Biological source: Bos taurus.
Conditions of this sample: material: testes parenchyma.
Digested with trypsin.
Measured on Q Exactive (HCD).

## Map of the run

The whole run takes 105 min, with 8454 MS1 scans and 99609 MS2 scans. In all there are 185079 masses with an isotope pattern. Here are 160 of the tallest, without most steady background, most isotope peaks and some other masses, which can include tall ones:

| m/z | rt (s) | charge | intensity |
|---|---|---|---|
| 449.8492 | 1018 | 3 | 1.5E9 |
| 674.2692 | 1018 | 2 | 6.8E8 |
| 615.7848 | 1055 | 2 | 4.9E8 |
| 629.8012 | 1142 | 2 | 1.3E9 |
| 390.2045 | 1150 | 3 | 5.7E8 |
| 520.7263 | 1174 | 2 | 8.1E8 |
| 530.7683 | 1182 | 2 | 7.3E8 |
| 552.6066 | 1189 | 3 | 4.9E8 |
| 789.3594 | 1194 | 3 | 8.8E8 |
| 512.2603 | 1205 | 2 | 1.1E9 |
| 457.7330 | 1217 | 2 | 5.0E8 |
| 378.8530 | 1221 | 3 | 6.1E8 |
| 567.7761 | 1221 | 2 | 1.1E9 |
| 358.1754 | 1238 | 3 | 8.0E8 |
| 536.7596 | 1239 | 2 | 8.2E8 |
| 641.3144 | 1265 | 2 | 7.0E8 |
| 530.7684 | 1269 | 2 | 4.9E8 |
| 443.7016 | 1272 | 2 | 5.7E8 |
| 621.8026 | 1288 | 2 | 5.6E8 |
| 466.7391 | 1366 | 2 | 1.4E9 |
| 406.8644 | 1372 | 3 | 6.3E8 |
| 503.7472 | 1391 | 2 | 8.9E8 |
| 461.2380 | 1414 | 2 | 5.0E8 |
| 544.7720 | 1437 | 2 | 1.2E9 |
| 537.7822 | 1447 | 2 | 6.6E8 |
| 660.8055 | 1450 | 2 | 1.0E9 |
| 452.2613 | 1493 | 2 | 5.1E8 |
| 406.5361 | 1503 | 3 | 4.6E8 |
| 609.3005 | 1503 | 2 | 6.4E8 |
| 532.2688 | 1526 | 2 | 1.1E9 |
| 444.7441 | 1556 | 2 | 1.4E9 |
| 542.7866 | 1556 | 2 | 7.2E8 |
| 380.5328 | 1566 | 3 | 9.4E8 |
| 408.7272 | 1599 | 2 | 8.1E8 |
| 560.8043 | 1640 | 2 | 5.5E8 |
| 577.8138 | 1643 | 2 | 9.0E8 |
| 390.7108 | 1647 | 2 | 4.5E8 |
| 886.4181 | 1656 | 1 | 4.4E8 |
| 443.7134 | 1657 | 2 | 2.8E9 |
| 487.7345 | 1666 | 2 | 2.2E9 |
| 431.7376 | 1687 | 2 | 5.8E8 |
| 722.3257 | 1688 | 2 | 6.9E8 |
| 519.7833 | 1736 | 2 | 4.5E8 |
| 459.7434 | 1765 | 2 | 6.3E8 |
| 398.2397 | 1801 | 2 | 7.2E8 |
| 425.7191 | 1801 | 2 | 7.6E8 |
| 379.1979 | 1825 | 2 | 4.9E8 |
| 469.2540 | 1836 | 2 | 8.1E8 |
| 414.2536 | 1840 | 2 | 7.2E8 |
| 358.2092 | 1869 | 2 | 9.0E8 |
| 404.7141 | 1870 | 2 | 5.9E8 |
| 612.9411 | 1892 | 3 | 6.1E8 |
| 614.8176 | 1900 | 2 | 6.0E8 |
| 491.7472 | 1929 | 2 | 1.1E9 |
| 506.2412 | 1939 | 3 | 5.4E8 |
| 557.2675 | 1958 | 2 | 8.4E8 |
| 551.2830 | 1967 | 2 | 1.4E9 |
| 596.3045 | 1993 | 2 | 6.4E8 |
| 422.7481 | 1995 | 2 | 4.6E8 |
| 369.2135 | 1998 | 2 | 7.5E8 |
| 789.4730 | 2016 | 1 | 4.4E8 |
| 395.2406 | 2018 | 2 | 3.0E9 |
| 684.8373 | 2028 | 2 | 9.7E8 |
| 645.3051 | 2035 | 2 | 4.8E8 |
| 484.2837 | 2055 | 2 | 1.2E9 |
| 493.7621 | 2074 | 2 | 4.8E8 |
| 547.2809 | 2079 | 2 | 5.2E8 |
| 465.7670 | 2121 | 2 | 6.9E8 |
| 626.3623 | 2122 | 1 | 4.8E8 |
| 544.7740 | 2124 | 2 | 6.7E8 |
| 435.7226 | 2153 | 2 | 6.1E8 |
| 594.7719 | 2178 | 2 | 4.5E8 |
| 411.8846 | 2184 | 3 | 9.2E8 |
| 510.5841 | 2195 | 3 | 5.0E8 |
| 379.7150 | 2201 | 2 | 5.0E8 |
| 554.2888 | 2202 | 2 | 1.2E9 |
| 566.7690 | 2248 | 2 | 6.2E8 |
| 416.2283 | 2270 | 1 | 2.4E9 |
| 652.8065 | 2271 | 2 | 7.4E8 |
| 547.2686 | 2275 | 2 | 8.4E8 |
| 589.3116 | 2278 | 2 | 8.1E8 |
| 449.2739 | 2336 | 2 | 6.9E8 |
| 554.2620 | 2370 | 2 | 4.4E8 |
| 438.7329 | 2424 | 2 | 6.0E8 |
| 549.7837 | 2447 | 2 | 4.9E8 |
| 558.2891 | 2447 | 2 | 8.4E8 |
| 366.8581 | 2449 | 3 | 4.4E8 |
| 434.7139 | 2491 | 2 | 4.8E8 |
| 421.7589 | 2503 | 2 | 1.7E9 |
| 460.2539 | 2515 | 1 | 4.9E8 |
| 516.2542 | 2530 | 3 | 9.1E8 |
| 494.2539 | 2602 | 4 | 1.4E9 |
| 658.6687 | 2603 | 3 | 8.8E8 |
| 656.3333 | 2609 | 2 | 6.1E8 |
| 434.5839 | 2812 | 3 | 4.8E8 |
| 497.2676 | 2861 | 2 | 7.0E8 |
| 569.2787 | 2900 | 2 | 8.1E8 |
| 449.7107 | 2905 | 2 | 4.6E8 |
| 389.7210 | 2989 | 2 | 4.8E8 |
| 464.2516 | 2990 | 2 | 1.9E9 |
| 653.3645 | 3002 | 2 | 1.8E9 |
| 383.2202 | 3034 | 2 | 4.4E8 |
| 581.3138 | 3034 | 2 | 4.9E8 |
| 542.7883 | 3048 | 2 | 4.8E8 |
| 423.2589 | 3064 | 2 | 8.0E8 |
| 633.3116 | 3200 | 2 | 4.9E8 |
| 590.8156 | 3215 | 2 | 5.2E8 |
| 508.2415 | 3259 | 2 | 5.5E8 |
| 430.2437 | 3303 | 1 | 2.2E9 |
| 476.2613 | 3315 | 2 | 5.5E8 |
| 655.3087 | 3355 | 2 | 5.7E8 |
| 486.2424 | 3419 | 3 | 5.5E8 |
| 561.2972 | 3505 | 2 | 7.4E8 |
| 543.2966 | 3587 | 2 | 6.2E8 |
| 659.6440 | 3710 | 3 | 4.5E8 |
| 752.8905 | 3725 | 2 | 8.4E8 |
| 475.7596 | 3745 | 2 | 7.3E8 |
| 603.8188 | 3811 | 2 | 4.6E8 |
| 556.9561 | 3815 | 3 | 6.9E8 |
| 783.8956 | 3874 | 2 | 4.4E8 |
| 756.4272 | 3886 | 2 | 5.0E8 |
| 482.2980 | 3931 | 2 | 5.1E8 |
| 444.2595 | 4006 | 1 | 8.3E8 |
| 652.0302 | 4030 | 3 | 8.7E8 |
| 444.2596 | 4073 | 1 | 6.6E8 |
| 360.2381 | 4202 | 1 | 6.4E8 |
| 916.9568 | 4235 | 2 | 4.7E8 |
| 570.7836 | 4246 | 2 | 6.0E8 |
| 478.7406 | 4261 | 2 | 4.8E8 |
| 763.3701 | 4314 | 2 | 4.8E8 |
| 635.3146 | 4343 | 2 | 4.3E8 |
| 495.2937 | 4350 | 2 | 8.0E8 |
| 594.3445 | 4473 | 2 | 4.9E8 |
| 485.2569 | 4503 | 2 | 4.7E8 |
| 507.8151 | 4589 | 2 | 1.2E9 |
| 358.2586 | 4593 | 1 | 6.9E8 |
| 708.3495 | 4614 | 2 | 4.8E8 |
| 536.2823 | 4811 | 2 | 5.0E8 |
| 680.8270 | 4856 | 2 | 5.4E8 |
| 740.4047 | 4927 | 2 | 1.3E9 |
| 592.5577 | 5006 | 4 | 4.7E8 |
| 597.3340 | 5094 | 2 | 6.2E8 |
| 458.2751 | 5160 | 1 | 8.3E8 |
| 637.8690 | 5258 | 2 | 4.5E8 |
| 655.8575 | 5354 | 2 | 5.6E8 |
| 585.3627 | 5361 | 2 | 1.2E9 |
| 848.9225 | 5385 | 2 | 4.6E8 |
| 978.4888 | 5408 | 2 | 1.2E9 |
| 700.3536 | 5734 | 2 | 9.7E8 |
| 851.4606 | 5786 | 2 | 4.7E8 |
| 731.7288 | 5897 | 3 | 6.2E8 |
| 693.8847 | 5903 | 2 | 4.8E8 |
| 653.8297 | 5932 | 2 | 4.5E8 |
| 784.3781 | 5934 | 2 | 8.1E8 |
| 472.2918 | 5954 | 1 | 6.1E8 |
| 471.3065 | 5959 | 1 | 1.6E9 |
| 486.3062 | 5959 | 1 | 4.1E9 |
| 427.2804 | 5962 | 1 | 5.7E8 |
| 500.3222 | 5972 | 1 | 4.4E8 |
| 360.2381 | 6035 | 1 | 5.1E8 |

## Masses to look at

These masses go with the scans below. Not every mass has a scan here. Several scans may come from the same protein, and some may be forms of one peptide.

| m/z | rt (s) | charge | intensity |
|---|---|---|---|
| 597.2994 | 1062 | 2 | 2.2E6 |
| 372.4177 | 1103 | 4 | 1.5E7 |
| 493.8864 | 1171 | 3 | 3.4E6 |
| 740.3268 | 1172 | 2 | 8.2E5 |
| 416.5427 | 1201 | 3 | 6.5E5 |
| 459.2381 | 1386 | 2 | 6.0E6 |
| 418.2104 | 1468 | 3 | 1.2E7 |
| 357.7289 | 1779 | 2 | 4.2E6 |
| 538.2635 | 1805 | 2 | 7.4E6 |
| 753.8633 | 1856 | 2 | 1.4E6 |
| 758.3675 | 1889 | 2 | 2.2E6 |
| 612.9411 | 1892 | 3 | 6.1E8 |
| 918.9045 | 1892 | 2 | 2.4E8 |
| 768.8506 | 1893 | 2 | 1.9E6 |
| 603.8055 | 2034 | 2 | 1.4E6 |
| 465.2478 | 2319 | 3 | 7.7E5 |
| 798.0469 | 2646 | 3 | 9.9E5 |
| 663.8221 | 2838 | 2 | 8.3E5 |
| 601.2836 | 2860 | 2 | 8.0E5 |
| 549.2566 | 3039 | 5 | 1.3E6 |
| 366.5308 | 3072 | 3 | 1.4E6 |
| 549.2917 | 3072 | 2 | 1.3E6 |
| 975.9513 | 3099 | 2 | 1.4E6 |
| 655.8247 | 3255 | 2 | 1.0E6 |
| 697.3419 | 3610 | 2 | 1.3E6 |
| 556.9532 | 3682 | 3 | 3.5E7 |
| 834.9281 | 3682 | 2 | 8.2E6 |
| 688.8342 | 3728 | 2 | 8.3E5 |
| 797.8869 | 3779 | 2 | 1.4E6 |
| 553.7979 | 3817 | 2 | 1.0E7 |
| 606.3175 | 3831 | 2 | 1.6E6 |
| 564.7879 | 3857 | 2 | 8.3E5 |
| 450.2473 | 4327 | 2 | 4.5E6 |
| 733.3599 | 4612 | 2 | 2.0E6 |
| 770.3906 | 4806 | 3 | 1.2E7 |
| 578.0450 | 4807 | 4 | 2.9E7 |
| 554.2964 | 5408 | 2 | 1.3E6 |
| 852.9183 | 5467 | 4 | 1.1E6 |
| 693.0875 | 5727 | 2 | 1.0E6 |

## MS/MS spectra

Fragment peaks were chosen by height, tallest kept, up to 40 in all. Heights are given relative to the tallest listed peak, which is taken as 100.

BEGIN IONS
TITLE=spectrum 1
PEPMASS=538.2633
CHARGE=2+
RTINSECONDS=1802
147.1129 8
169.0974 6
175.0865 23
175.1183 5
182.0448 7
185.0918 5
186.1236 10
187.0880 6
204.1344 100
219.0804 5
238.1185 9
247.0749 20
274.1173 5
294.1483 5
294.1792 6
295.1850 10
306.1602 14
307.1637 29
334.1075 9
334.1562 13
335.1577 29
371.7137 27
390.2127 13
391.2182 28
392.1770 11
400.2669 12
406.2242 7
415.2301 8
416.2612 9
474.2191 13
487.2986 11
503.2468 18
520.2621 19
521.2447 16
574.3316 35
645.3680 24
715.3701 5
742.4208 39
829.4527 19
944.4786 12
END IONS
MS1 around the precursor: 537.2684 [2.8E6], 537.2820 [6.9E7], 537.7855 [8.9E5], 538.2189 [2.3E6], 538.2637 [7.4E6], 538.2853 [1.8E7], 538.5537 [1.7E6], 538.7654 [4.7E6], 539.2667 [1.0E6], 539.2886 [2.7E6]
Peptide: MDSPASAAAVR (prob. 99%)
Annotated peaks: 175.12 = y1; 219.08 = a2; 247.07 = b2; 334.11 = b3; 371.71 = y8^2; 406.22 = y9-18^2; 415.23 = y9^2; 416.26 = y4; 487.30 = y5; 574.33 = y6; 645.37 = y7; 742.42 = y8; 829.45 = y9; 944.48 = y10

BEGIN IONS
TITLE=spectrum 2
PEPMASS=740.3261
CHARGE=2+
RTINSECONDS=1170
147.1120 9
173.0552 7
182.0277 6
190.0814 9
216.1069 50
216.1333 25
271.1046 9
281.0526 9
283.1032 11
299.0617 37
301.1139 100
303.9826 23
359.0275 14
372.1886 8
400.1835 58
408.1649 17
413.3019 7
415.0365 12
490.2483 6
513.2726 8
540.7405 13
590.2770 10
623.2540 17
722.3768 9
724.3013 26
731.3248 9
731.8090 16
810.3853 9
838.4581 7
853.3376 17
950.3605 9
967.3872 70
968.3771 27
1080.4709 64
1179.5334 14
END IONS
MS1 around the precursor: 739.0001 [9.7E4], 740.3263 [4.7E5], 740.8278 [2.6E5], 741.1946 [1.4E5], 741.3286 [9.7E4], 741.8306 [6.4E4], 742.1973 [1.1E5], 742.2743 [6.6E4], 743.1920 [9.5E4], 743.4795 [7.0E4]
Peptide: DGQVINETSQHHD (prob. 99%)
Annotated peaks: 173.06 = b2; 271.10 = y2; 283.10 = b3-18; 301.11 = b3; 372.19 = a4; 400.18 = b4; 408.16 = y3; 513.27 = b5; 540.74 = y9^2; 590.28 = y10^2; 623.25 = y5; 724.30 = y6; 731.32 = precursor-18^2; 731.81 = precursor-17^2; 853.34 = y7; 950.36 = y8-17; 967.39 = y8; 1080.47 = y9; 1179.53 = y10

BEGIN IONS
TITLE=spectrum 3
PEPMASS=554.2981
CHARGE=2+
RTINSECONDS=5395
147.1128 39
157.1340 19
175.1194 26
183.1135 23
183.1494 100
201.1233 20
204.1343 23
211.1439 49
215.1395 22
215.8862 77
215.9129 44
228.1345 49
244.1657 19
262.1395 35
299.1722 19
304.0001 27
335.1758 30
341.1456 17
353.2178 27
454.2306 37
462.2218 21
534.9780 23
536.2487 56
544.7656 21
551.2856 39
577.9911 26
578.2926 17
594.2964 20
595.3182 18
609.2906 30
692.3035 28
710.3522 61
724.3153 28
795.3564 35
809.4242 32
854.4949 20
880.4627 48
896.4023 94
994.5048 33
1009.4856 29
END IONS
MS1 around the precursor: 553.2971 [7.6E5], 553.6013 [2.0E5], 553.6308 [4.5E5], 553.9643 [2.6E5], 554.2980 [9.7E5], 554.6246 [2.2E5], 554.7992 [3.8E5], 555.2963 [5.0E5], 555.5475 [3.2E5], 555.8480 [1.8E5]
Peptide: INAVDFLMGK (prob. 99%)
Annotated peaks: 147.11 = y1; 204.13 = y2; 228.13 = b2; 299.17 = b3; 335.18 = y3; 710.35 = y6; 809.42 = y7; 880.46 = y8; 994.50 = y9

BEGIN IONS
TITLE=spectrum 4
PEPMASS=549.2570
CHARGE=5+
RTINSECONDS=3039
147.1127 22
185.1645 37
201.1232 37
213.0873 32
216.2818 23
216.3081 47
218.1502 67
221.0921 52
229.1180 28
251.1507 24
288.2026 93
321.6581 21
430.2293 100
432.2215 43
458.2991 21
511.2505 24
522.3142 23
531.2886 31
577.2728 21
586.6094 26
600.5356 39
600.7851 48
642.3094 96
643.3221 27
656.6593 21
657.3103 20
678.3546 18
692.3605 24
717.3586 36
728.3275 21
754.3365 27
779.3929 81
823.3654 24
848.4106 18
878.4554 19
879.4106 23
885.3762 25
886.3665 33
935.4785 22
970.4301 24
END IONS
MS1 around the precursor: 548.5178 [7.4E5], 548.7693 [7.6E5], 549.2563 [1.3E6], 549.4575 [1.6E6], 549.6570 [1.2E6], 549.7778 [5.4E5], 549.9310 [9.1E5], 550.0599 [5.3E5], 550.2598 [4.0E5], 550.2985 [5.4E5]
Peptide: unidentified

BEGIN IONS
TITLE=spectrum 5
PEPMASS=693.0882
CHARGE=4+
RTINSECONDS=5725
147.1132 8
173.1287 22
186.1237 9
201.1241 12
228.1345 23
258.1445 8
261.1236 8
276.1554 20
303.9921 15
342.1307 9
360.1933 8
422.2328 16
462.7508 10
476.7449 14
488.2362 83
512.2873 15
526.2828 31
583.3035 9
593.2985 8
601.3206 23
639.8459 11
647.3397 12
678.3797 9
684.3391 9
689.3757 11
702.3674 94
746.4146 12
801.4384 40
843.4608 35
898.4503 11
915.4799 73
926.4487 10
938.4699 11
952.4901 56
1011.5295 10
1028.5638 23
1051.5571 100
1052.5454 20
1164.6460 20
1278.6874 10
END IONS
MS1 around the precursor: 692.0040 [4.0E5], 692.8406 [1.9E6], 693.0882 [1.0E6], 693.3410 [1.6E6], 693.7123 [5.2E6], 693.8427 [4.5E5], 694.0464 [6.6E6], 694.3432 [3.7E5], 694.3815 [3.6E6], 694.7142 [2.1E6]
Peptide: C[+57.0215]PC[+57.0215]VDLFYLHLPDHGTPVEETLR selected as M+1 (prob. 60%)
Annotated peaks: 186.12 = y3-18^2; 422.23 = y7^2; 647.34 = y5; 746.41 = y6; 843.46 = y7

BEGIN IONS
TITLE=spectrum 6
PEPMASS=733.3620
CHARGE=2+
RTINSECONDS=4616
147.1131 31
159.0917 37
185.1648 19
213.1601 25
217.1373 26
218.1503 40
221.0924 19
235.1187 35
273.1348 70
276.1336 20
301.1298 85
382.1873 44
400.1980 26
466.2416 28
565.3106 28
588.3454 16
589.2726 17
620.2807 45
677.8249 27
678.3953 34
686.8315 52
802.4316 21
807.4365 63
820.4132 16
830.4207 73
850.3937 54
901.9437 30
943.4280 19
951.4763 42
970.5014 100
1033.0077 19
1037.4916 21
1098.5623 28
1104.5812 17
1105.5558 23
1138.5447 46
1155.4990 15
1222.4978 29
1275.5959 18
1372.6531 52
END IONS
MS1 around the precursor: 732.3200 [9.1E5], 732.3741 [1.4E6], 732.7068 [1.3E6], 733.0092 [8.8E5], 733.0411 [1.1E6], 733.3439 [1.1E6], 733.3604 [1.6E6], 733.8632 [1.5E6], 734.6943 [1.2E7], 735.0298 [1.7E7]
Peptide: YGFQYELVQYR (prob. 99%)
Annotated peaks: 221.09 = b2; 466.24 = y3; 565.31 = y4; 678.40 = y5; 807.44 = y6; 970.50 = y7; 1098.56 = y8

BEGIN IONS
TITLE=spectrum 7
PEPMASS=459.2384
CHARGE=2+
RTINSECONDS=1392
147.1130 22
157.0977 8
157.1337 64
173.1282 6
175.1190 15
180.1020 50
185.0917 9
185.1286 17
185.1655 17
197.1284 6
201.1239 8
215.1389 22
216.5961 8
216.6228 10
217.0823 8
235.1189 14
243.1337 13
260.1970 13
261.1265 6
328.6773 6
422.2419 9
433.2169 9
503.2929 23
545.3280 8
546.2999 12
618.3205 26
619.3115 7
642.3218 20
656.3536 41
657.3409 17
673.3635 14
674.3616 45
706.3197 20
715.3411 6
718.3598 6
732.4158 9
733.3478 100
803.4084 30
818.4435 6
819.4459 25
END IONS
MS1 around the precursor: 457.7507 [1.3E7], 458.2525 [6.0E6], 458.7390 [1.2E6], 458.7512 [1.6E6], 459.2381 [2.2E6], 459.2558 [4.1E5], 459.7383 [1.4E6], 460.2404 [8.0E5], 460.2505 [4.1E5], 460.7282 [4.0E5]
Peptide: ALDDTQVR (prob. 98%)
Annotated peaks: 157.13 = a2; 175.12 = y1; 185.13 = b2; 503.29 = y4; 618.32 = y5; 715.34 = y6-18; 733.35 = y6

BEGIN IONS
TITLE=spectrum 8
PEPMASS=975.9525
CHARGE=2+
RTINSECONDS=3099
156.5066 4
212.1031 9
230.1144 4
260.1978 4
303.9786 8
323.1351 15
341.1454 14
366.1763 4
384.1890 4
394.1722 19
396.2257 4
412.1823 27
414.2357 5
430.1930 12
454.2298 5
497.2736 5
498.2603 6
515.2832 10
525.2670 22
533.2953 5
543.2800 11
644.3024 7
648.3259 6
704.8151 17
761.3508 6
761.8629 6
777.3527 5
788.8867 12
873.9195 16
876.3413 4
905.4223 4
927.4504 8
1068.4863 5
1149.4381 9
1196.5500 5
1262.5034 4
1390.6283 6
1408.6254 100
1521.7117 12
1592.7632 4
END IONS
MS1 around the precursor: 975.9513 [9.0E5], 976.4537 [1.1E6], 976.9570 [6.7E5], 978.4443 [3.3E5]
Peptide: EAGTALPDQYQEDASDIK (prob. 99%)
Annotated peaks: 230.11 = a3; 260.20 = y2; 341.15 = b4-18; 412.18 = b5-18; 430.19 = b5; 454.23 = int LPDQ; 515.28 = y5-18; 525.27 = b6-18; 533.30 = y5; 543.28 = b6; 648.33 = y6; 704.82 = y12^2; 761.35 = y13^2; 777.35 = y7; 905.42 = y8; 1068.49 = y9; 1196.55 = y10; 1390.63 = y12-18; 1408.63 = y12; 1521.71 = y13; 1592.76 = y14

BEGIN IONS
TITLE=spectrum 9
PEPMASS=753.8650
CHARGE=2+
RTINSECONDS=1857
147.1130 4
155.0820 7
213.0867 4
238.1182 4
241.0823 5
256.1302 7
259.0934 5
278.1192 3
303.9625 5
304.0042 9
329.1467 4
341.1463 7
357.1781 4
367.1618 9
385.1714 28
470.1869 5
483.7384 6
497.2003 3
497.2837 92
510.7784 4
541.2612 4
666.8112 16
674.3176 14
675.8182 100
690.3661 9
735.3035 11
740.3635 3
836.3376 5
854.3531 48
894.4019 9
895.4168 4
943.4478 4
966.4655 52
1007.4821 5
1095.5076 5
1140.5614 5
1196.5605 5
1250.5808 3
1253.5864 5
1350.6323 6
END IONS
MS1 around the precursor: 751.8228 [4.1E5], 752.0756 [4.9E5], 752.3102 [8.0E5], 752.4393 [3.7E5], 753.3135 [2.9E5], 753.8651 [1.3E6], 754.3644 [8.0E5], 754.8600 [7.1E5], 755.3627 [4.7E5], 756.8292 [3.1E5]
Peptide: GVPGTEPEQDPGPRA (prob. 99%)
Annotated peaks: 155.08 = int PG; 213.09 = int DP; 238.12 = int PGT-18; 256.13 = int PGT; 341.15 = int QDP; 367.16 = int DPGP; 385.17 = int PGTE; 470.19 = int PEQD; 483.74 = y9^2; 497.28 = y5; 541.26 = b6; 666.81 = y13-18^2; 675.82 = y13^2; 740.36 = y7; 895.42 = b9; 966.47 = y9; 1095.51 = y10; 1196.56 = y11; 1253.59 = y12; 1350.63 = y13

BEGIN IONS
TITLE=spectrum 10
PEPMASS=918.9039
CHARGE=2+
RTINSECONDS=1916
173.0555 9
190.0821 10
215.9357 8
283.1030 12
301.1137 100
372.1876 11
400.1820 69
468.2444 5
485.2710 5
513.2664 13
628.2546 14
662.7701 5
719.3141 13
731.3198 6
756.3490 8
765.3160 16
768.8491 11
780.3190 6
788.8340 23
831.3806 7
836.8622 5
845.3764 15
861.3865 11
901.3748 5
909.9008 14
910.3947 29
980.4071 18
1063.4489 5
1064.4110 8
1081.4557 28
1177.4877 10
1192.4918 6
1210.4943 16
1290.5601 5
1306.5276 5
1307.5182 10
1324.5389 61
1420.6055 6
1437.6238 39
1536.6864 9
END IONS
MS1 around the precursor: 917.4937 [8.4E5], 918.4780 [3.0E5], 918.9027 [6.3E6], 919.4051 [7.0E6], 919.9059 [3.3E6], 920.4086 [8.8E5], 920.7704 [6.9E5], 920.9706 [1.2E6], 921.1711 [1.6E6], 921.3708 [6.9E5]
Relative to scan 2, the neutral mass is about 357.16 Da heavier. Shared peaks include scan 2's b2, b3, b4 and b5. Moved by the same mass: that scan's y2 to 628.25 (y5 here), y3 to 765.32 (y6 here), y5 to 980.41 (y8 here), y6 to 1081.46 (y9 here), y7 to 1210.49 (y10 here).
Peptide: DGQVINETSQHHDDLE (prob. 99%)
Annotated peaks: 173.06 = b2; 283.10 = b3-18; 301.11 = b3; 372.19 = a4; 400.18 = b4; 485.27 = a5; 513.27 = b5; 628.25 = y5; 662.77 = y11^2; 719.31 = y12^2; 731.32 = b13^2; 756.35 = b7; 765.32 = y6; 768.85 = y13^2; 780.32 = b14-17^2; 788.83 = b14^2; 836.86 = b15-17^2; 845.38 = b15^2; 861.39 = y15^2; 909.90 = precursor-18^2; 910.39 = precursor-17^2; 980.41 = y8; 1063.45 = y9-18; 1081.46 = y9; 1192.49 = y10-18; 1210.49 = y10; 1306.53 = y11-18; 1307.52 = y11-17; 1324.54 = y11; 1420.61 = y12-17; 1437.62 = y12; 1536.69 = y13

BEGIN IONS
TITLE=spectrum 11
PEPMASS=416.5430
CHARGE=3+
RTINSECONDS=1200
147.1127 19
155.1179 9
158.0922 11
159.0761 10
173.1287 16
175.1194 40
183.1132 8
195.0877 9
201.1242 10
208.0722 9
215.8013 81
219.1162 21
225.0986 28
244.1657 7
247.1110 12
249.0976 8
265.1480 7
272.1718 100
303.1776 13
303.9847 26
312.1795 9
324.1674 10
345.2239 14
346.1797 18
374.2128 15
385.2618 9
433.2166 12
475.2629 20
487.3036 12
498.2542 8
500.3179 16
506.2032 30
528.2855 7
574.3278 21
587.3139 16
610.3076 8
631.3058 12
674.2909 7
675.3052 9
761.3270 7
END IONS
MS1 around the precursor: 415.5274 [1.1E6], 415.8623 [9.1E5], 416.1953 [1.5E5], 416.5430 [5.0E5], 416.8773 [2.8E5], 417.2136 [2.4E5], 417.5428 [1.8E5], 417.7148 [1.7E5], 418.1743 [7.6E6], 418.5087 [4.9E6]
Relative to scan 1, the neutral mass is about 172.10 Da heavier. Shared peaks include that scan's y1, y5 and y6. Shifted by that mass: that scan's b3 to 506.20 (b4 here).
Peptide: RM[+15.9949]DSPASAAAVR (prob. 90%)
Annotated peaks: 158.09 = y1-17; 175.12 = y1; 345.22 = y3; 487.30 = y5; 506.20 = b4; 574.33 = y6; 674.29 = b6; 761.33 = b7

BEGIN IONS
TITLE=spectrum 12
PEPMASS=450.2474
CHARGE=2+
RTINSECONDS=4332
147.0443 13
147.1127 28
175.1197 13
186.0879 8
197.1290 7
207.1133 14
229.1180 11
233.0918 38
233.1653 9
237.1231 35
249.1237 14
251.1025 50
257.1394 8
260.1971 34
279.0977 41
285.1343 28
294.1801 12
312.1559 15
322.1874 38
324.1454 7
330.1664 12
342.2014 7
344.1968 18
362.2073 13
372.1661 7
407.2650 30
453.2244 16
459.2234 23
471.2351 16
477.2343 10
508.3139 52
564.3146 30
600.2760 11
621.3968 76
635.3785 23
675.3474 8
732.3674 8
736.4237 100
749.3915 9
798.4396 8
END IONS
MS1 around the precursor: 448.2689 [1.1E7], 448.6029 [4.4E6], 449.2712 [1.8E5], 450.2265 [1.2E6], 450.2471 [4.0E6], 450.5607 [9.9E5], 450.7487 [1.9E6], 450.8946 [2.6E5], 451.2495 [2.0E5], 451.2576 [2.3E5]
Peptide: YDITFLK (prob. 99%)
Annotated peaks: 147.11 = y1; 229.12 = int DI; 249.12 = int TF; 251.10 = a2; 260.20 = y2; 279.10 = b2; 312.16 = int DIT-18; 330.17 = int DIT; 344.20 = int ITF-18; 362.21 = int ITF; 407.27 = y3; 477.23 = int DITF; 508.31 = y4; 621.40 = y5; 736.42 = y6
Likely interfering peptide: HFSVEGQLEFR, charge 3, m/z 450.23; its peaks: 175.12 = y1; 285.13 = b2; 322.19 = y2; 372.17 = b3; 471.24 = b4; 564.31 = y4; 600.28 = b5; 749.39 = y6

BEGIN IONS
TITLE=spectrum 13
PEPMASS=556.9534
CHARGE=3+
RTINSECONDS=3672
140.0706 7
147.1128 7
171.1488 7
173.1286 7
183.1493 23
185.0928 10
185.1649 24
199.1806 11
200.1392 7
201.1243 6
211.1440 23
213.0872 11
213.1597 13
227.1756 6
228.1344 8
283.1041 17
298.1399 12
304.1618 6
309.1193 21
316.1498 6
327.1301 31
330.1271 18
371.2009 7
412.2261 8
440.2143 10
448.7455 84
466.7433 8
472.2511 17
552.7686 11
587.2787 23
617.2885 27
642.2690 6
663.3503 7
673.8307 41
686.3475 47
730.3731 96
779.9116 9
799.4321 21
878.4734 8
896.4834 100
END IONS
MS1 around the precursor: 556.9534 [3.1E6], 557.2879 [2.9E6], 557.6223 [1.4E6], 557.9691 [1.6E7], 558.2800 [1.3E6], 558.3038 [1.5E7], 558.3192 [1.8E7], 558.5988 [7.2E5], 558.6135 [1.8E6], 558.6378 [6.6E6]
Peptide: ETNLDSLPLVDTHSK (prob. 99%)
Annotated peaks: 147.11 = y1; 173.13 = int SL-28; 183.15 = int LP-28; 185.16 = int LV-28; 200.14 = int NL-28; 201.12 = int SL; 211.14 = int LP; 213.09 = b2-18; 213.16 = int LV; 228.13 = int NL; 298.14 = int LDS-18; 316.15 = int LDS; 327.13 = b3-18; 371.20 = y3; 440.21 = b4-18; 448.75 = y8^2; 472.25 = y4; 587.28 = y5; 642.27 = b6-18; 663.35 = int PLVDTH; 686.35 = y6; 799.43 = y7; 878.47 = y8-18; 896.48 = y8

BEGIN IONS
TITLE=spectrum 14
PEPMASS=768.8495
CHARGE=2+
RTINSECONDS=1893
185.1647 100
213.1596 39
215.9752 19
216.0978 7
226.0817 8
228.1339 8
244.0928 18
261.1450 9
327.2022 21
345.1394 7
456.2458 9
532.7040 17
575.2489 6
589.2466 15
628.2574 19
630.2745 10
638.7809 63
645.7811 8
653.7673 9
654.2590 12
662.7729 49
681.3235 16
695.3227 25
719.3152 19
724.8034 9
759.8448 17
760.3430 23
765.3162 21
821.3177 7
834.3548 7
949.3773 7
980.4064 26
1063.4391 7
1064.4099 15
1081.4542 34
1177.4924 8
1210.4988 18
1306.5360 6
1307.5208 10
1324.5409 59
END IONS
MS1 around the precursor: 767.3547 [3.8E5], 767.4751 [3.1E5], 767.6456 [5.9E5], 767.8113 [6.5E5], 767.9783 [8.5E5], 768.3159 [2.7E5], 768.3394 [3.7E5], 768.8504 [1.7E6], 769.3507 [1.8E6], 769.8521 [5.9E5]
Compared with scan 10, the neutral mass is about 300.11 Da lighter. The two peak together, so the shorter may have broken off the longer in the ion source. Shared peaks include that scan's y5, y6, y8, y9, y10, y11, y11^2 and y12^2. Shifted by that mass, divided by the ion's charge: scan 10's b5 to 213.16 (b2 here), b7 to 456.25 (b4 here), b14^2 to 638.78 (b11^2 here), b15^2 to 695.32 (b12^2 here).
Peptide: VINETSQHHDDLE (prob. 99%)
Annotated peaks: 185.16 = a2; 213.16 = b2; 216.10 = int SQ; 226.08 = int NE-18; 228.13 = int IN; 244.09 = int NE; 261.15 = y2; 327.20 = b3; 345.14 = int NET; 456.25 = b4; 628.26 = y5; 638.78 = b11^2; 653.77 = y11-18^2; 654.26 = y11-17^2; 662.77 = y11^2; 695.32 = b12^2; 719.32 = y12^2; 759.84 = precursor-18^2; 760.34 = precursor-17^2; 765.32 = y6; 980.41 = y8; 1063.44 = y9-18; 1081.45 = y9; 1210.50 = y10; 1306.54 = y11-18; 1307.52 = y11-17; 1324.54 = y11

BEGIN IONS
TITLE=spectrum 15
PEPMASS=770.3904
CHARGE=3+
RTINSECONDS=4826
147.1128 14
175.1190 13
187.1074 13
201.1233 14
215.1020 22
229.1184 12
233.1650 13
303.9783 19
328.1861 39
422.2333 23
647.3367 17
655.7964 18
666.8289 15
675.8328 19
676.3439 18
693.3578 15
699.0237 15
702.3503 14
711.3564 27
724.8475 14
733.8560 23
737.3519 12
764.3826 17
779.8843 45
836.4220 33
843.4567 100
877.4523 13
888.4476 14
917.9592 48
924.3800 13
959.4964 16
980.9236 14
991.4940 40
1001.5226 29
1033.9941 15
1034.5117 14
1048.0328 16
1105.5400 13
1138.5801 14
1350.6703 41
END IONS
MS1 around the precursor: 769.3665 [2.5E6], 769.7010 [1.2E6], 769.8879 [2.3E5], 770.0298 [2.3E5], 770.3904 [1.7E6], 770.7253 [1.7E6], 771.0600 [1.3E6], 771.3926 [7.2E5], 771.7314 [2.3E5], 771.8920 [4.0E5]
Peptide: VDLFYLHAPDHGTPVEETLR (prob. 99%)
Annotated peaks: 175.12 = y1; 187.11 = a2; 201.12 = int DL-28; 215.10 = b2; 229.12 = int DL; 328.19 = b3; 422.23 = y7^2; 647.34 = y5; 666.83 = y12-18^2; 675.83 = y12^2; 699.02 = y18^3; 702.35 = y13-18^2; 711.36 = y13^2; 724.85 = b13-18^2; 733.86 = b13^2; 764.38 = precursor-18^3; 779.88 = y14^2; 836.42 = y15^2; 843.46 = y7; 888.45 = b7; 917.96 = y16^2; 959.50 = b8; 991.49 = y17^2; 1001.52 = y9; 1048.03 = y18^2; 1105.54 = y19^2; 1138.58 = y10; 1350.67 = y12

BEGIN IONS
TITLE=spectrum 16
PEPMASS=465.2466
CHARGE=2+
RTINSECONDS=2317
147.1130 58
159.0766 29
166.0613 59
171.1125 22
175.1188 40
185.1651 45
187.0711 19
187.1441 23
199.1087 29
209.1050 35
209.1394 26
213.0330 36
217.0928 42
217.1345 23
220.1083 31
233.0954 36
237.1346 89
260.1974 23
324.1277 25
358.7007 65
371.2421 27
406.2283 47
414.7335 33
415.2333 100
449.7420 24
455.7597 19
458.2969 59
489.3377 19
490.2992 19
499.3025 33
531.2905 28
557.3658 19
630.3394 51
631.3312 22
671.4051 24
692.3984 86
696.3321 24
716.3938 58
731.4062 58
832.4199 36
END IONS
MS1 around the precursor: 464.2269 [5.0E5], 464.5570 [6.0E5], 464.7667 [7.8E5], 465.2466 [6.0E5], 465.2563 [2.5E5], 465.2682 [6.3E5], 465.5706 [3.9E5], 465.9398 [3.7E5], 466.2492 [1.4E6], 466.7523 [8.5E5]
Peptide: DALMQPVR (prob. 90%)
Annotated peaks: 159.08 = a2; 175.12 = y1; 187.07 = b2; 371.24 = y3; 499.30 = y4; 630.34 = y5

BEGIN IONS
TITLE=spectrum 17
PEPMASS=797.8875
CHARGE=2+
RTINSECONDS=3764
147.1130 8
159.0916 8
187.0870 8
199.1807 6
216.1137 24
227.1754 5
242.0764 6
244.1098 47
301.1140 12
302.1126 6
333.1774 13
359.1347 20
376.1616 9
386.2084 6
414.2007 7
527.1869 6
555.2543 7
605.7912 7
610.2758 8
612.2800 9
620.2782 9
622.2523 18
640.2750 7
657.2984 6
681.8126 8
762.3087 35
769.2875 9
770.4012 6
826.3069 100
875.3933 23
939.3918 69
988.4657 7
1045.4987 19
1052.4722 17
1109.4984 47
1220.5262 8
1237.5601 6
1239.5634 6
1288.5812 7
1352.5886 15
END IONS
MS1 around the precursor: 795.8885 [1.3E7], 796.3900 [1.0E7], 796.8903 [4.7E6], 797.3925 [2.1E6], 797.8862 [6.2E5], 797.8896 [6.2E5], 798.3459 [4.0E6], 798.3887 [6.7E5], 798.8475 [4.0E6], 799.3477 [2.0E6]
Peptide: LLEPVVC[+57.0215]M[+15.9949]SDM[+15.9949]LR (prob. 90%)
Annotated peaks: 199.18 = a2; 227.18 = b2; 620.28 = y10^2; 1045.50 = b9; 1239.56 = y10

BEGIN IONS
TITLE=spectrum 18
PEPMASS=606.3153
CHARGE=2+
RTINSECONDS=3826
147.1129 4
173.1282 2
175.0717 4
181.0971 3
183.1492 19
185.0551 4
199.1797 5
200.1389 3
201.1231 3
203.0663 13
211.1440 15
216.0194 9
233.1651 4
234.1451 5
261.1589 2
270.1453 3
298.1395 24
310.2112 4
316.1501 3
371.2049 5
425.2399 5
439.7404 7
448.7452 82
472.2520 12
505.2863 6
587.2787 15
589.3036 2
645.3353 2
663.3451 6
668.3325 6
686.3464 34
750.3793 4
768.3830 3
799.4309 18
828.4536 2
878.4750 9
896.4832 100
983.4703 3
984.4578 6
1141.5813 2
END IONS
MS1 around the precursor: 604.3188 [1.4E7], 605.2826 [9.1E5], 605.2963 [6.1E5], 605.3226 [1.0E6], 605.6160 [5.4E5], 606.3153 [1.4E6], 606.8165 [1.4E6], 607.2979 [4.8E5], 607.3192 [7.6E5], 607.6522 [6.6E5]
Compared with scan 13, the neutral mass is about 457.22 Da lighter. Shared peaks include scan 13's y1, y3, y4, y5, y6, y7, y8 and y8^2.
Peptide: DSLPLVDTHSK (prob. 99%)
Annotated peaks: 147.11 = y1; 173.13 = int SL-28; 175.07 = a2; 183.15 = int LP-28; 185.06 = b2-18; 201.12 = int SL; 203.07 = b2; 211.14 = int LP; 234.15 = y2; 298.14 = b3-18; 310.21 = int PLV; 316.15 = b3; 371.20 = y3; 425.24 = int PLVD; 439.74 = y8-18^2; 448.75 = y8^2; 472.25 = y4; 505.29 = y9^2; 587.28 = y5; 663.35 = int PLVDTH; 668.33 = y6-18; 686.35 = y6; 799.43 = y7; 878.48 = y8-18; 896.48 = y8

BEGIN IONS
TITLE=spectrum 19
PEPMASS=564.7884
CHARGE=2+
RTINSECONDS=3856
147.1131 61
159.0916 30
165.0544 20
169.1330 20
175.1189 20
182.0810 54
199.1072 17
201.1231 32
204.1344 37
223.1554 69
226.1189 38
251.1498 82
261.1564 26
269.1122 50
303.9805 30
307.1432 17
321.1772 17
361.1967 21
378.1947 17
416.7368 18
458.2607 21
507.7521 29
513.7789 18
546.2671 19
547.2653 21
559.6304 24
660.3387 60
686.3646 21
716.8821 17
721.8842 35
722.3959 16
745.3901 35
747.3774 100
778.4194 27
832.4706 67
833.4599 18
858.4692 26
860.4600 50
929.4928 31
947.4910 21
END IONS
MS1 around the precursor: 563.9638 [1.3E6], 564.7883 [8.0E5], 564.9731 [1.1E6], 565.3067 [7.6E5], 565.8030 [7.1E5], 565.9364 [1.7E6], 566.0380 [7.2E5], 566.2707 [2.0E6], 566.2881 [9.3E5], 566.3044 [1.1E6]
Peptide: LDRTFNISY (prob. 90%)
Annotated peaks: 182.08 = y1; 201.12 = a2; 269.11 = y2; 747.38 = b6; 832.47 = a7; 860.46 = b7; 947.49 = b8

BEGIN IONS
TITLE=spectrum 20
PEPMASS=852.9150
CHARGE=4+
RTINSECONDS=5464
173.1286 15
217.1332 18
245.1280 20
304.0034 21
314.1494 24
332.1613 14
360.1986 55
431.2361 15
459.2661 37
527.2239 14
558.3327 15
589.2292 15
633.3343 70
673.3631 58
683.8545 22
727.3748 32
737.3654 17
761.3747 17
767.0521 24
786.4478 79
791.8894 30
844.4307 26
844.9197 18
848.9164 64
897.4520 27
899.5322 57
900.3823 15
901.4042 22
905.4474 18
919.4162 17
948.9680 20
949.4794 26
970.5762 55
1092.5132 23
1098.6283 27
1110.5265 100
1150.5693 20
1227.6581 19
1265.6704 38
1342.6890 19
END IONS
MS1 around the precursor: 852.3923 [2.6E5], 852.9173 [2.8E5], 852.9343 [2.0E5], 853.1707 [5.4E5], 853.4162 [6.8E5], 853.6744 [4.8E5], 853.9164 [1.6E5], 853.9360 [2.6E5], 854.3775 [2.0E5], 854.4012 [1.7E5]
Peptide: EMLPHYEPIPFSASLNESTPTGITDHIAQGR (prob. 90%)
Annotated peaks: 217.13 = int PF-28; 245.13 = int PF; 314.15 = int PFS-18; 332.16 = int PFS; 360.20 = y3; 431.24 = y4; 527.22 = int PHYE; 633.33 = y12^2; 683.85 = y13^2; 727.37 = y14^2; 737.37 = int PHYEPI; 767.05 = y22^3; 791.89 = y15^2; 848.92 = y16^2; 897.45 = y8; 900.38 = b7; 905.45 = y17^2; 948.97 = y18^2; 1092.51 = b9-18; 1110.53 = b9; 1265.67 = y12
Likely interfering peptide: GFGTDEQAIIDVVANR, charge 2, m/z 852.93; its peaks: 459.27 = y4; 558.33 = y5; 673.36 = y6; 786.45 = y7; 899.53 = y8; 919.42 = b9; 1098.63 = y10; 1342.69 = y12

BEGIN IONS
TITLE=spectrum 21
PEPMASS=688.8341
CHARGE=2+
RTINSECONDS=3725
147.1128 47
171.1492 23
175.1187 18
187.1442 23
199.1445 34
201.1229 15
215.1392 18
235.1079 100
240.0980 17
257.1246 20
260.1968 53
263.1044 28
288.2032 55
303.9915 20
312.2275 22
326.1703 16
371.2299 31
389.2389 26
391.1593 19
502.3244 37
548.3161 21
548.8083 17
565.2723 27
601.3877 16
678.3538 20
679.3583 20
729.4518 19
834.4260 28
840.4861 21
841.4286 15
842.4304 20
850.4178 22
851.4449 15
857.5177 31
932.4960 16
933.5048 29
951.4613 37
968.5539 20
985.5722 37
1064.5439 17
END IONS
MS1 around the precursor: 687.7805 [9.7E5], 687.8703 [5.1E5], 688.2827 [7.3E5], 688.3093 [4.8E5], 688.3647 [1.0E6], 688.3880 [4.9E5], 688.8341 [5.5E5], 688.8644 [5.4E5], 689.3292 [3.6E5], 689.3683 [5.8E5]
Peptide: SWDHTYALDIR (prob. 60%)
Annotated peaks: 175.12 = y1; 288.20 = y2; 834.43 = y7-17

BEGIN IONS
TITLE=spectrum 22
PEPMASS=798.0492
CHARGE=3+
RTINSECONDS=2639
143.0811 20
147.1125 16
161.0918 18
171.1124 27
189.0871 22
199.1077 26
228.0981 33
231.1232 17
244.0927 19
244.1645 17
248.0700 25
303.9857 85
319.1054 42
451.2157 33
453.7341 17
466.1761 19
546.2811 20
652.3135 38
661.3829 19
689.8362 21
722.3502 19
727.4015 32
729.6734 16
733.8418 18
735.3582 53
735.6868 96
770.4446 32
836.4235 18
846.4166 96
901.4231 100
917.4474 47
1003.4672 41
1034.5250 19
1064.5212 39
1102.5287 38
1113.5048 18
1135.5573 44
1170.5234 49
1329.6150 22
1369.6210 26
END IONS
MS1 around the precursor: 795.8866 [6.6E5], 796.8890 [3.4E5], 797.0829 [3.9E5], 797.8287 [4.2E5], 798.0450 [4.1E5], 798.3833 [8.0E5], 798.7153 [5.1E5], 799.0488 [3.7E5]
Peptide: STPTGITDHIAQGPDPNTEESPK (prob. 90%)
Annotated peaks: 147.11 = y1; 161.09 = a2; 189.09 = b2; 244.16 = y2; 451.22 = y8^2; 901.42 = y8; 1003.47 = y19^2; 1102.53 = y21^2; 1113.50 = y10; 1170.52 = y11; 1369.62 = y13

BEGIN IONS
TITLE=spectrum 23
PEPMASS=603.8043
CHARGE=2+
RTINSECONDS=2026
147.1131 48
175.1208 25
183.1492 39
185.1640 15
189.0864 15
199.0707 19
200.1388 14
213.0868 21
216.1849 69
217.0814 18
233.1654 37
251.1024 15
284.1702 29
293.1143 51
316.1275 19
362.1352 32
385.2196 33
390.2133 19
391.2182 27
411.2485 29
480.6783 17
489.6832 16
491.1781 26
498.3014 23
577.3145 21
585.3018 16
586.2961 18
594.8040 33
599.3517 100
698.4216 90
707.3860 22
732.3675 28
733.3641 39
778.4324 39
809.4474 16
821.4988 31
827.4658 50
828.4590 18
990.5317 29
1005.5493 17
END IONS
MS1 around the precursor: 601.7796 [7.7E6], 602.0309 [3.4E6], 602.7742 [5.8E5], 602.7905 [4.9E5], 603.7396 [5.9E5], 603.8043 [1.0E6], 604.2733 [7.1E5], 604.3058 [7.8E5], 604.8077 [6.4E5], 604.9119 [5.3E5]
Peptide: ESYEVTLTHK (prob. 99%)
Annotated peaks: 147.11 = y1; 189.09 = a2; 199.07 = b2-18; 217.08 = b2; 251.10 = int SY; 284.17 = y2; 293.11 = int YE; 362.14 = b3-18; 385.22 = y3; 491.18 = b4-18; 498.30 = y4; 594.80 = precursor-18^2; 599.35 = y5; 698.42 = y6; 809.45 = y7-18; 827.47 = y7; 990.53 = y8

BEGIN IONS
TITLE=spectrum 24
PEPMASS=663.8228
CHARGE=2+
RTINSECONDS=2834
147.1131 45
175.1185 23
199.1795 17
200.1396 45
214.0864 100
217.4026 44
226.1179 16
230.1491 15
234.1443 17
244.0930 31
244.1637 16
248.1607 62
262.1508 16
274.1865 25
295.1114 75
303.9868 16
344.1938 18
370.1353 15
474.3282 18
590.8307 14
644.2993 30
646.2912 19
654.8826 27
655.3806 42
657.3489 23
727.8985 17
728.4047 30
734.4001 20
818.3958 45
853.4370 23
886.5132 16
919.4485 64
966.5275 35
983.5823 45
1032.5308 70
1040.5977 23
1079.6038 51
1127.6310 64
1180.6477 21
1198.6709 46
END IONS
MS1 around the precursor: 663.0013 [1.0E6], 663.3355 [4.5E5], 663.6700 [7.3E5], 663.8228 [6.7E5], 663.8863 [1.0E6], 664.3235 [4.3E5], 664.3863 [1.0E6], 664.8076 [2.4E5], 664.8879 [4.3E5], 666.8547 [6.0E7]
Peptide: FM[+15.9949]ITGGNLQDSK (prob. 90%)
Annotated peaks: 147.11 = y1; 234.14 = y2; 295.11 = b2; 344.19 = b3-64; 818.40 = y8; 919.45 = y9; 1032.53 = y10

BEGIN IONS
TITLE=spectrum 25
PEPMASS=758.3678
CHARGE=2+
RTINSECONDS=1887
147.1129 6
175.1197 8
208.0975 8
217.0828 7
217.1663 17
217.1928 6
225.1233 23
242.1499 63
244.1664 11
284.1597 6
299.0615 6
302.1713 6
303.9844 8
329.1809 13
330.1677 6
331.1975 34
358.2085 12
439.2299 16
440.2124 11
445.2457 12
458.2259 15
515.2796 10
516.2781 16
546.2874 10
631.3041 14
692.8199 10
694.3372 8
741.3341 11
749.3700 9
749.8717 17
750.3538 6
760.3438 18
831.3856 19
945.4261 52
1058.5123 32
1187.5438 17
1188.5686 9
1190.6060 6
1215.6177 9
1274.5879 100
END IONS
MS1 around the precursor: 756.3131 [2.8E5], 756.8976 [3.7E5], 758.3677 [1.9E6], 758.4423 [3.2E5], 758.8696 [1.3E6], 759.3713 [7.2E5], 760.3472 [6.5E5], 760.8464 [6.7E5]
Peptide: LQSEINAEDANPSK (prob. 99%)
Annotated peaks: 147.11 = y1; 217.08 = int SE; 225.12 = b2-17; 242.15 = b2; 329.18 = b3; 330.17 = int SEI; 331.20 = y3; 440.21 = b4-18; 445.25 = y4; 458.23 = b4; 516.28 = y5; 631.30 = y6; 692.82 = y13-18^2; 749.37 = precursor-18^2; 760.34 = y7; 831.39 = y8; 945.43 = y9; 1058.51 = y10; 1187.54 = y11; 1274.59 = y12

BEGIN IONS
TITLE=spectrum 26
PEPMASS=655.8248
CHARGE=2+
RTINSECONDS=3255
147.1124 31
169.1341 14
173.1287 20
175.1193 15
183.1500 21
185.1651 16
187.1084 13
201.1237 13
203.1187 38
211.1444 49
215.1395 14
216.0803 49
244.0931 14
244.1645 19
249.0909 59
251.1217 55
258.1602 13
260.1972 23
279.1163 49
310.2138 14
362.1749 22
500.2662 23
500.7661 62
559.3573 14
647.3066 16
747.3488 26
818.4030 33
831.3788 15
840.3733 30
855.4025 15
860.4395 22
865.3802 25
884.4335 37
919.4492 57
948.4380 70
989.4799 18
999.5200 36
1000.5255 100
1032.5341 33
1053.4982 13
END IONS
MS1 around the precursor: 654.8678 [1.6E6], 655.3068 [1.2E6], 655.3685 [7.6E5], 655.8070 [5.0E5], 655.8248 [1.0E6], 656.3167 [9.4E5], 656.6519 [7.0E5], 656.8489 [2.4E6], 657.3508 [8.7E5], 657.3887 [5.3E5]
Against scan 24, the neutral mass is about 16.00 Da lighter. The peaks in common include that scan's y1, y8, y9 and y10. Shifted by that mass: that scan's b2 to 279.12.
Peptide: FMITGGNLQDSK (prob. 90%)
Annotated peaks: 147.11 = y1; 251.12 = a2; 279.12 = b2; 647.31 = precursor-17^2; 818.40 = y8; 919.45 = y9; 1032.53 = y10

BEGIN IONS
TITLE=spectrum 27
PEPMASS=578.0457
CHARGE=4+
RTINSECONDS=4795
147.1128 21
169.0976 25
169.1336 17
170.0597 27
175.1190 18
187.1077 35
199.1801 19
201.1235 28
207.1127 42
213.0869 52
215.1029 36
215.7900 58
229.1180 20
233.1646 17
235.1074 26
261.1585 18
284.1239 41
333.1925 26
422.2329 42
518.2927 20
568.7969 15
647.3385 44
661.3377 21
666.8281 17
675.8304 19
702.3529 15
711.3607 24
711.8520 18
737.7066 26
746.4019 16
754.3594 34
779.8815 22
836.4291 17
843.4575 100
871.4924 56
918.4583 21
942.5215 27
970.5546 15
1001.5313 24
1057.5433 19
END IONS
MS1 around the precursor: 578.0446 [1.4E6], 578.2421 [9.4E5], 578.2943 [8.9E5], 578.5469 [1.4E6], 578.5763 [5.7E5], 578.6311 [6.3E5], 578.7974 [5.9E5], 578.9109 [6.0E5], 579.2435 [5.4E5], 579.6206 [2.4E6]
The same neutral mass as scan 15, in a different charge state. Shared peaks include scan 15's y5, y7, y7^2, y9, y12^2, y13^2, y14^2 and y15^2.
Peptide: VDLFYLHAPDHGTPVEETLR (prob. 99%)
Annotated peaks: 169.10 = int AP; 175.12 = y1; 187.11 = a2; 201.12 = int DL-28; 213.09 = int PD; 215.10 = b2; 229.12 = int DL; 233.16 = int LF-28; 261.16 = int LF; 284.12 = int APD; 422.23 = y7^2; 518.29 = y4; 647.34 = y5; 661.34 = y17^3; 666.83 = y12-18^2; 675.83 = y12^2; 702.35 = y13-18^2; 711.36 = y13^2; 746.40 = y6; 779.88 = y14^2; 836.43 = y15^2; 843.46 = y7; 1001.53 = y9

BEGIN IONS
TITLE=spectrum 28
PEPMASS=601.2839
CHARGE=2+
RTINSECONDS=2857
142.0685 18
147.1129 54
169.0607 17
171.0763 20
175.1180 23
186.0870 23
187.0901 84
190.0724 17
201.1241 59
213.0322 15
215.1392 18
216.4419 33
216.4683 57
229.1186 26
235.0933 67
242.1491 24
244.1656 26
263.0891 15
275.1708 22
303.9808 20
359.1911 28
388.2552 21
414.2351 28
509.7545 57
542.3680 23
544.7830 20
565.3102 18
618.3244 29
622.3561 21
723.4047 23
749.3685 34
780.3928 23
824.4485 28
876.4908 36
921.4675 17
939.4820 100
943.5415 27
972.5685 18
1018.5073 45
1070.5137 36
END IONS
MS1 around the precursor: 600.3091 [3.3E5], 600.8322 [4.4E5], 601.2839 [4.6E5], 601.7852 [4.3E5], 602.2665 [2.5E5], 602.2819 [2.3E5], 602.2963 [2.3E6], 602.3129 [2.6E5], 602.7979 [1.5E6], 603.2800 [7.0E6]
Peptide: MMDTTAYLQK (prob. 99%)
Annotated peaks: 147.11 = y1; 235.09 = a2; 263.09 = b2; 275.17 = y2; 388.26 = y3; 622.36 = y5; 723.40 = y6; 824.45 = y7; 921.47 = y8-18; 939.48 = y8; 1070.51 = y9

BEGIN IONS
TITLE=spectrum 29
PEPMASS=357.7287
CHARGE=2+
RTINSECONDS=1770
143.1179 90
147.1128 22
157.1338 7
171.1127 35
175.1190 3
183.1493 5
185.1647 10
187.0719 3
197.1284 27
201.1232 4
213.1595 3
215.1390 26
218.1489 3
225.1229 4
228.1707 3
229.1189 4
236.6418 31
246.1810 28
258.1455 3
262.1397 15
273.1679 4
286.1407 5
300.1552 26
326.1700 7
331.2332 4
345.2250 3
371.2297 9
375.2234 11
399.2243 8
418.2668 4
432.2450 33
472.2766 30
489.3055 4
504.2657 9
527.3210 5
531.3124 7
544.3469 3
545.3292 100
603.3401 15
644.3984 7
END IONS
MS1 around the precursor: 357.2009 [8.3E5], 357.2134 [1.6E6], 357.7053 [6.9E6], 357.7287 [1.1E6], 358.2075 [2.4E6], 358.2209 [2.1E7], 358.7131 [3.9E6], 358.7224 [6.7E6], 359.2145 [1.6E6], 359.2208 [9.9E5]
Peptide: AVQIGVK (prob. 90%)
Annotated peaks: 143.12 = a2; 147.11 = y1; 171.11 = b2; 228.17 = y2-18; 246.18 = y2; 527.32 = y5-17; 544.35 = y5

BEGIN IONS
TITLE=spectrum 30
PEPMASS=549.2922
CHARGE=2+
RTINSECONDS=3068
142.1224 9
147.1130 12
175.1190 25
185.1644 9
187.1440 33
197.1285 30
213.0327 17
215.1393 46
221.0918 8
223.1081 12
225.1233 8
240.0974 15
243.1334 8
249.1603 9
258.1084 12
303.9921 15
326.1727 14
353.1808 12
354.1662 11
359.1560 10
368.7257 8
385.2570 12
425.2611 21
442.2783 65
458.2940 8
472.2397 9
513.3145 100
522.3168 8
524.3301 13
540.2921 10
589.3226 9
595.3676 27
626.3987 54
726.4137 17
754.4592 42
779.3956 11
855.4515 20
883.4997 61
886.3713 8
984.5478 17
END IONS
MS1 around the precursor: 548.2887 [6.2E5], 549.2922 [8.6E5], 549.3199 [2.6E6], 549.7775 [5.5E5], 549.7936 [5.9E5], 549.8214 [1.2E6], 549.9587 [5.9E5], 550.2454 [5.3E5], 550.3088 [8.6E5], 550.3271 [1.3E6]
Peptide: ELEMAVLHR (prob. 99%)
Annotated peaks: 175.12 = y1; 215.14 = a2; 225.12 = b2-18; 243.13 = b2; 354.17 = b3-18; 425.26 = y3; 524.33 = y4; 540.29 = precursor-18^2; 595.37 = y5; 726.41 = y6; 855.45 = y7
Likely interfering peptide: LTEQLAGPLR, charge 2, m/z 549.32; its peaks: 385.26 = y3; 442.28 = y4; 472.24 = b4; 513.31 = y5; 626.40 = y6; 754.46 = y7; 883.50 = y8; 984.55 = y9

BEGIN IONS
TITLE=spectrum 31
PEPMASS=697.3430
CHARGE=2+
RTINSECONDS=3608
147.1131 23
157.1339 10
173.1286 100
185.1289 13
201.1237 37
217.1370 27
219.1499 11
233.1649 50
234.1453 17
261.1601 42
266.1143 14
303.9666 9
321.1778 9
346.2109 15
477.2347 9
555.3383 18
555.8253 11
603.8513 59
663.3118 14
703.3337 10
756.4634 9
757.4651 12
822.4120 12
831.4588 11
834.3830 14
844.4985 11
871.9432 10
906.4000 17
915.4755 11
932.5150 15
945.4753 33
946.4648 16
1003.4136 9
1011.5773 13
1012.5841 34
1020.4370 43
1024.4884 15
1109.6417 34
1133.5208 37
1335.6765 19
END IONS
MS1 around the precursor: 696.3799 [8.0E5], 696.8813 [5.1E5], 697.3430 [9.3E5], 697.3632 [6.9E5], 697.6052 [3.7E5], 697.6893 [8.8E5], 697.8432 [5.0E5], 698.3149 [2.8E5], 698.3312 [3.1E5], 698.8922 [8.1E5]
Peptide: IFINNEWNESK (prob. 99%)
Annotated peaks: 147.11 = y1; 233.16 = a2; 234.15 = y2; 261.16 = b2; 477.23 = y4; 663.31 = y5; 906.40 = y7; 1003.41 = y8-17; 1020.44 = y8; 1133.52 = y9

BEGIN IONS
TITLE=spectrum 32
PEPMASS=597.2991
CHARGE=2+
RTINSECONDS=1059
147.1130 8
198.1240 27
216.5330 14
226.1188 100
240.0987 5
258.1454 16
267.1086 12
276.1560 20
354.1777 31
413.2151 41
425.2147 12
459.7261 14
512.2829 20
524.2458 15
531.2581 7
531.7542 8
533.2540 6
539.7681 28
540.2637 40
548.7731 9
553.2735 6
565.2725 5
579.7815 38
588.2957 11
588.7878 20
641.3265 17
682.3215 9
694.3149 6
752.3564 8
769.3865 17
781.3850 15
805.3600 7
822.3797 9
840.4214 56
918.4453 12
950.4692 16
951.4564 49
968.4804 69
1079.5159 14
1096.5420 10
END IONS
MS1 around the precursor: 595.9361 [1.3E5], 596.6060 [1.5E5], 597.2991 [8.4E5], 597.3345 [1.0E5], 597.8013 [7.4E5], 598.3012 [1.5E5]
Peptide: no peptide assigned

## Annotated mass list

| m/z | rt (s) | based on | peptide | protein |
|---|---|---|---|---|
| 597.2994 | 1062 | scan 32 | unlabelled | - |
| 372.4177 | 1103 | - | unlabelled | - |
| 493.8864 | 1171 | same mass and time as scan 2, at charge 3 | DGQVINETSQHHD | VIM |
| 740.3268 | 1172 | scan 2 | DGQVINETSQHHD | VIM |
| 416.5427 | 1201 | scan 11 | RM[+15.9949]DSPASAAAVR | AKR7A2 |
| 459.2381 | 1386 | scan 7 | ALDDTQVR | UGGT2 |
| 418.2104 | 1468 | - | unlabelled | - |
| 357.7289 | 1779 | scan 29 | AVQIGVK | TATDN1 |
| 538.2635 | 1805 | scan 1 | MDSPASAAAVR | AKR7A2 |
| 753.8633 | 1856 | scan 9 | GVPGTEPEQDPGPRA | BLOC1S3 |
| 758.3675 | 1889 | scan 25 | LQSEINAEDANPSK | AKAP5 |
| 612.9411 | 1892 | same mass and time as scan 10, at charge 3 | DGQVINETSQHHDDLE | VIM |
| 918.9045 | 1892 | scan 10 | DGQVINETSQHHDDLE | VIM |
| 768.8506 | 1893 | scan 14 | VINETSQHHDDLE | VIM |
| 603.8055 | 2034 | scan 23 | ESYEVTLTHK | Ociad1 |
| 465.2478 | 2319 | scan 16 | DALMQPVR | VPS4B |
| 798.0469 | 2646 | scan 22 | STPTGITDHIAQGPDPNTEESPK | Ociad1 |
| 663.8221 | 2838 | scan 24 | FM[+15.9949]ITGGNLQDSK | TATDN1 |
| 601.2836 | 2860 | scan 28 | MMDTTAYLQK | UGGT2 |
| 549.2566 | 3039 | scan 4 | unlabelled | - |
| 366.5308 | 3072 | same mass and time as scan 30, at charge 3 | ELEMAVLHR | UGGT2 |
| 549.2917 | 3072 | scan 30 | ELEMAVLHR | UGGT2 |
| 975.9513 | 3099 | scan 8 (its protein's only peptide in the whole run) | EAGTALPDQYQEDASDIK | SIKE1 (rests on one peptide) |
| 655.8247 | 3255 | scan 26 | FMITGGNLQDSK | TATDN1 |
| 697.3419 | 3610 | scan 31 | IFINNEWNESK | ALDH1A3 |
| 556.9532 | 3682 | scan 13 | ETNLDSLPLVDTHSK | VIM |
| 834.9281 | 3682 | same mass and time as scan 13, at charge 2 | ETNLDSLPLVDTHSK | VIM |
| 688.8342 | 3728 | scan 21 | SWDHTYALDIR (uncertain) | UGGT2, if the peptide is right |
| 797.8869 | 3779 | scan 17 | LLEPVVC[+57.0215]M[+15.9949]SDM[+15.9949]LR | VPS4B |
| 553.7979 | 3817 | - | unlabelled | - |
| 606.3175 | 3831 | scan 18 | DSLPLVDTHSK | VIM |
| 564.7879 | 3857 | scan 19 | LDRTFNISY | NDUFB4 |
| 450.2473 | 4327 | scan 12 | YDITFLK | UGGT2 |
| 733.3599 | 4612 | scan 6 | YGFQYELVQYR | UGGT2 |
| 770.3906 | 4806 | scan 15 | VDLFYLHAPDHGTPVEETLR | AKR7A2 |
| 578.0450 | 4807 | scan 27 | VDLFYLHAPDHGTPVEETLR | AKR7A2 |
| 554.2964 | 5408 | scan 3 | INAVDFLMGK | UGGT2 |
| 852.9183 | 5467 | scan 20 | EMLPHYEPIPFSASLNESTPTGITDHIAQGR | a variant or close relative of Ociad1 |
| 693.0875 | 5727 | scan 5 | C[+57.0215]PC[+57.0215]VDLFYLHLPDHGTPVEETLR selected as M+1 (uncertain) | a variant or close relative of AKR7A2, if the peptide is right |

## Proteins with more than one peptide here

- Scans 1, 11, 15 and 27: 3 peptides of Aldo-keto reductase family 7 member A2 (AKR7A2, A0AAA9S338). These scans cover residues 169-180 and 254-273 of its 478 residues. Scan 5 may belong here too.
- Scans 2, 10, 13, 14 and 18: 5 peptides of Vimentin (VIM, P48616). These scans cover residues 425-439 and 451-466 of its 466 residues.
- Scans 3, 6, 7, 12, 28 and 30: 6 peptides of UDP-glucose ceramide glucosyltransferase-like 1 (UGGT2, A0AAA9RVW3). These scans cover residues 243-250, 634-652, 663-672, 939-945 and 1286-1296 of its 1517 residues. Scan 21 may belong here too.
- Scans 16 and 17: 2 peptides of Vacuolar protein sorting-associated protein 4B (VPS4B, Q0VD48). These scans cover residues 347-354 and 404-416 of its 444 residues.
- Scans 20, 22 and 23: 3 peptides of OCIA domain-containing protein 1 (Ociad1, Q5E948) or of its close relatives.
- Scans 24, 26 and 29: 2 peptides of Deoxyribonuclease TATDN1 (TATDN1, Q148G4). These scans cover residues 39-45 and 47-58 of its 297 residues.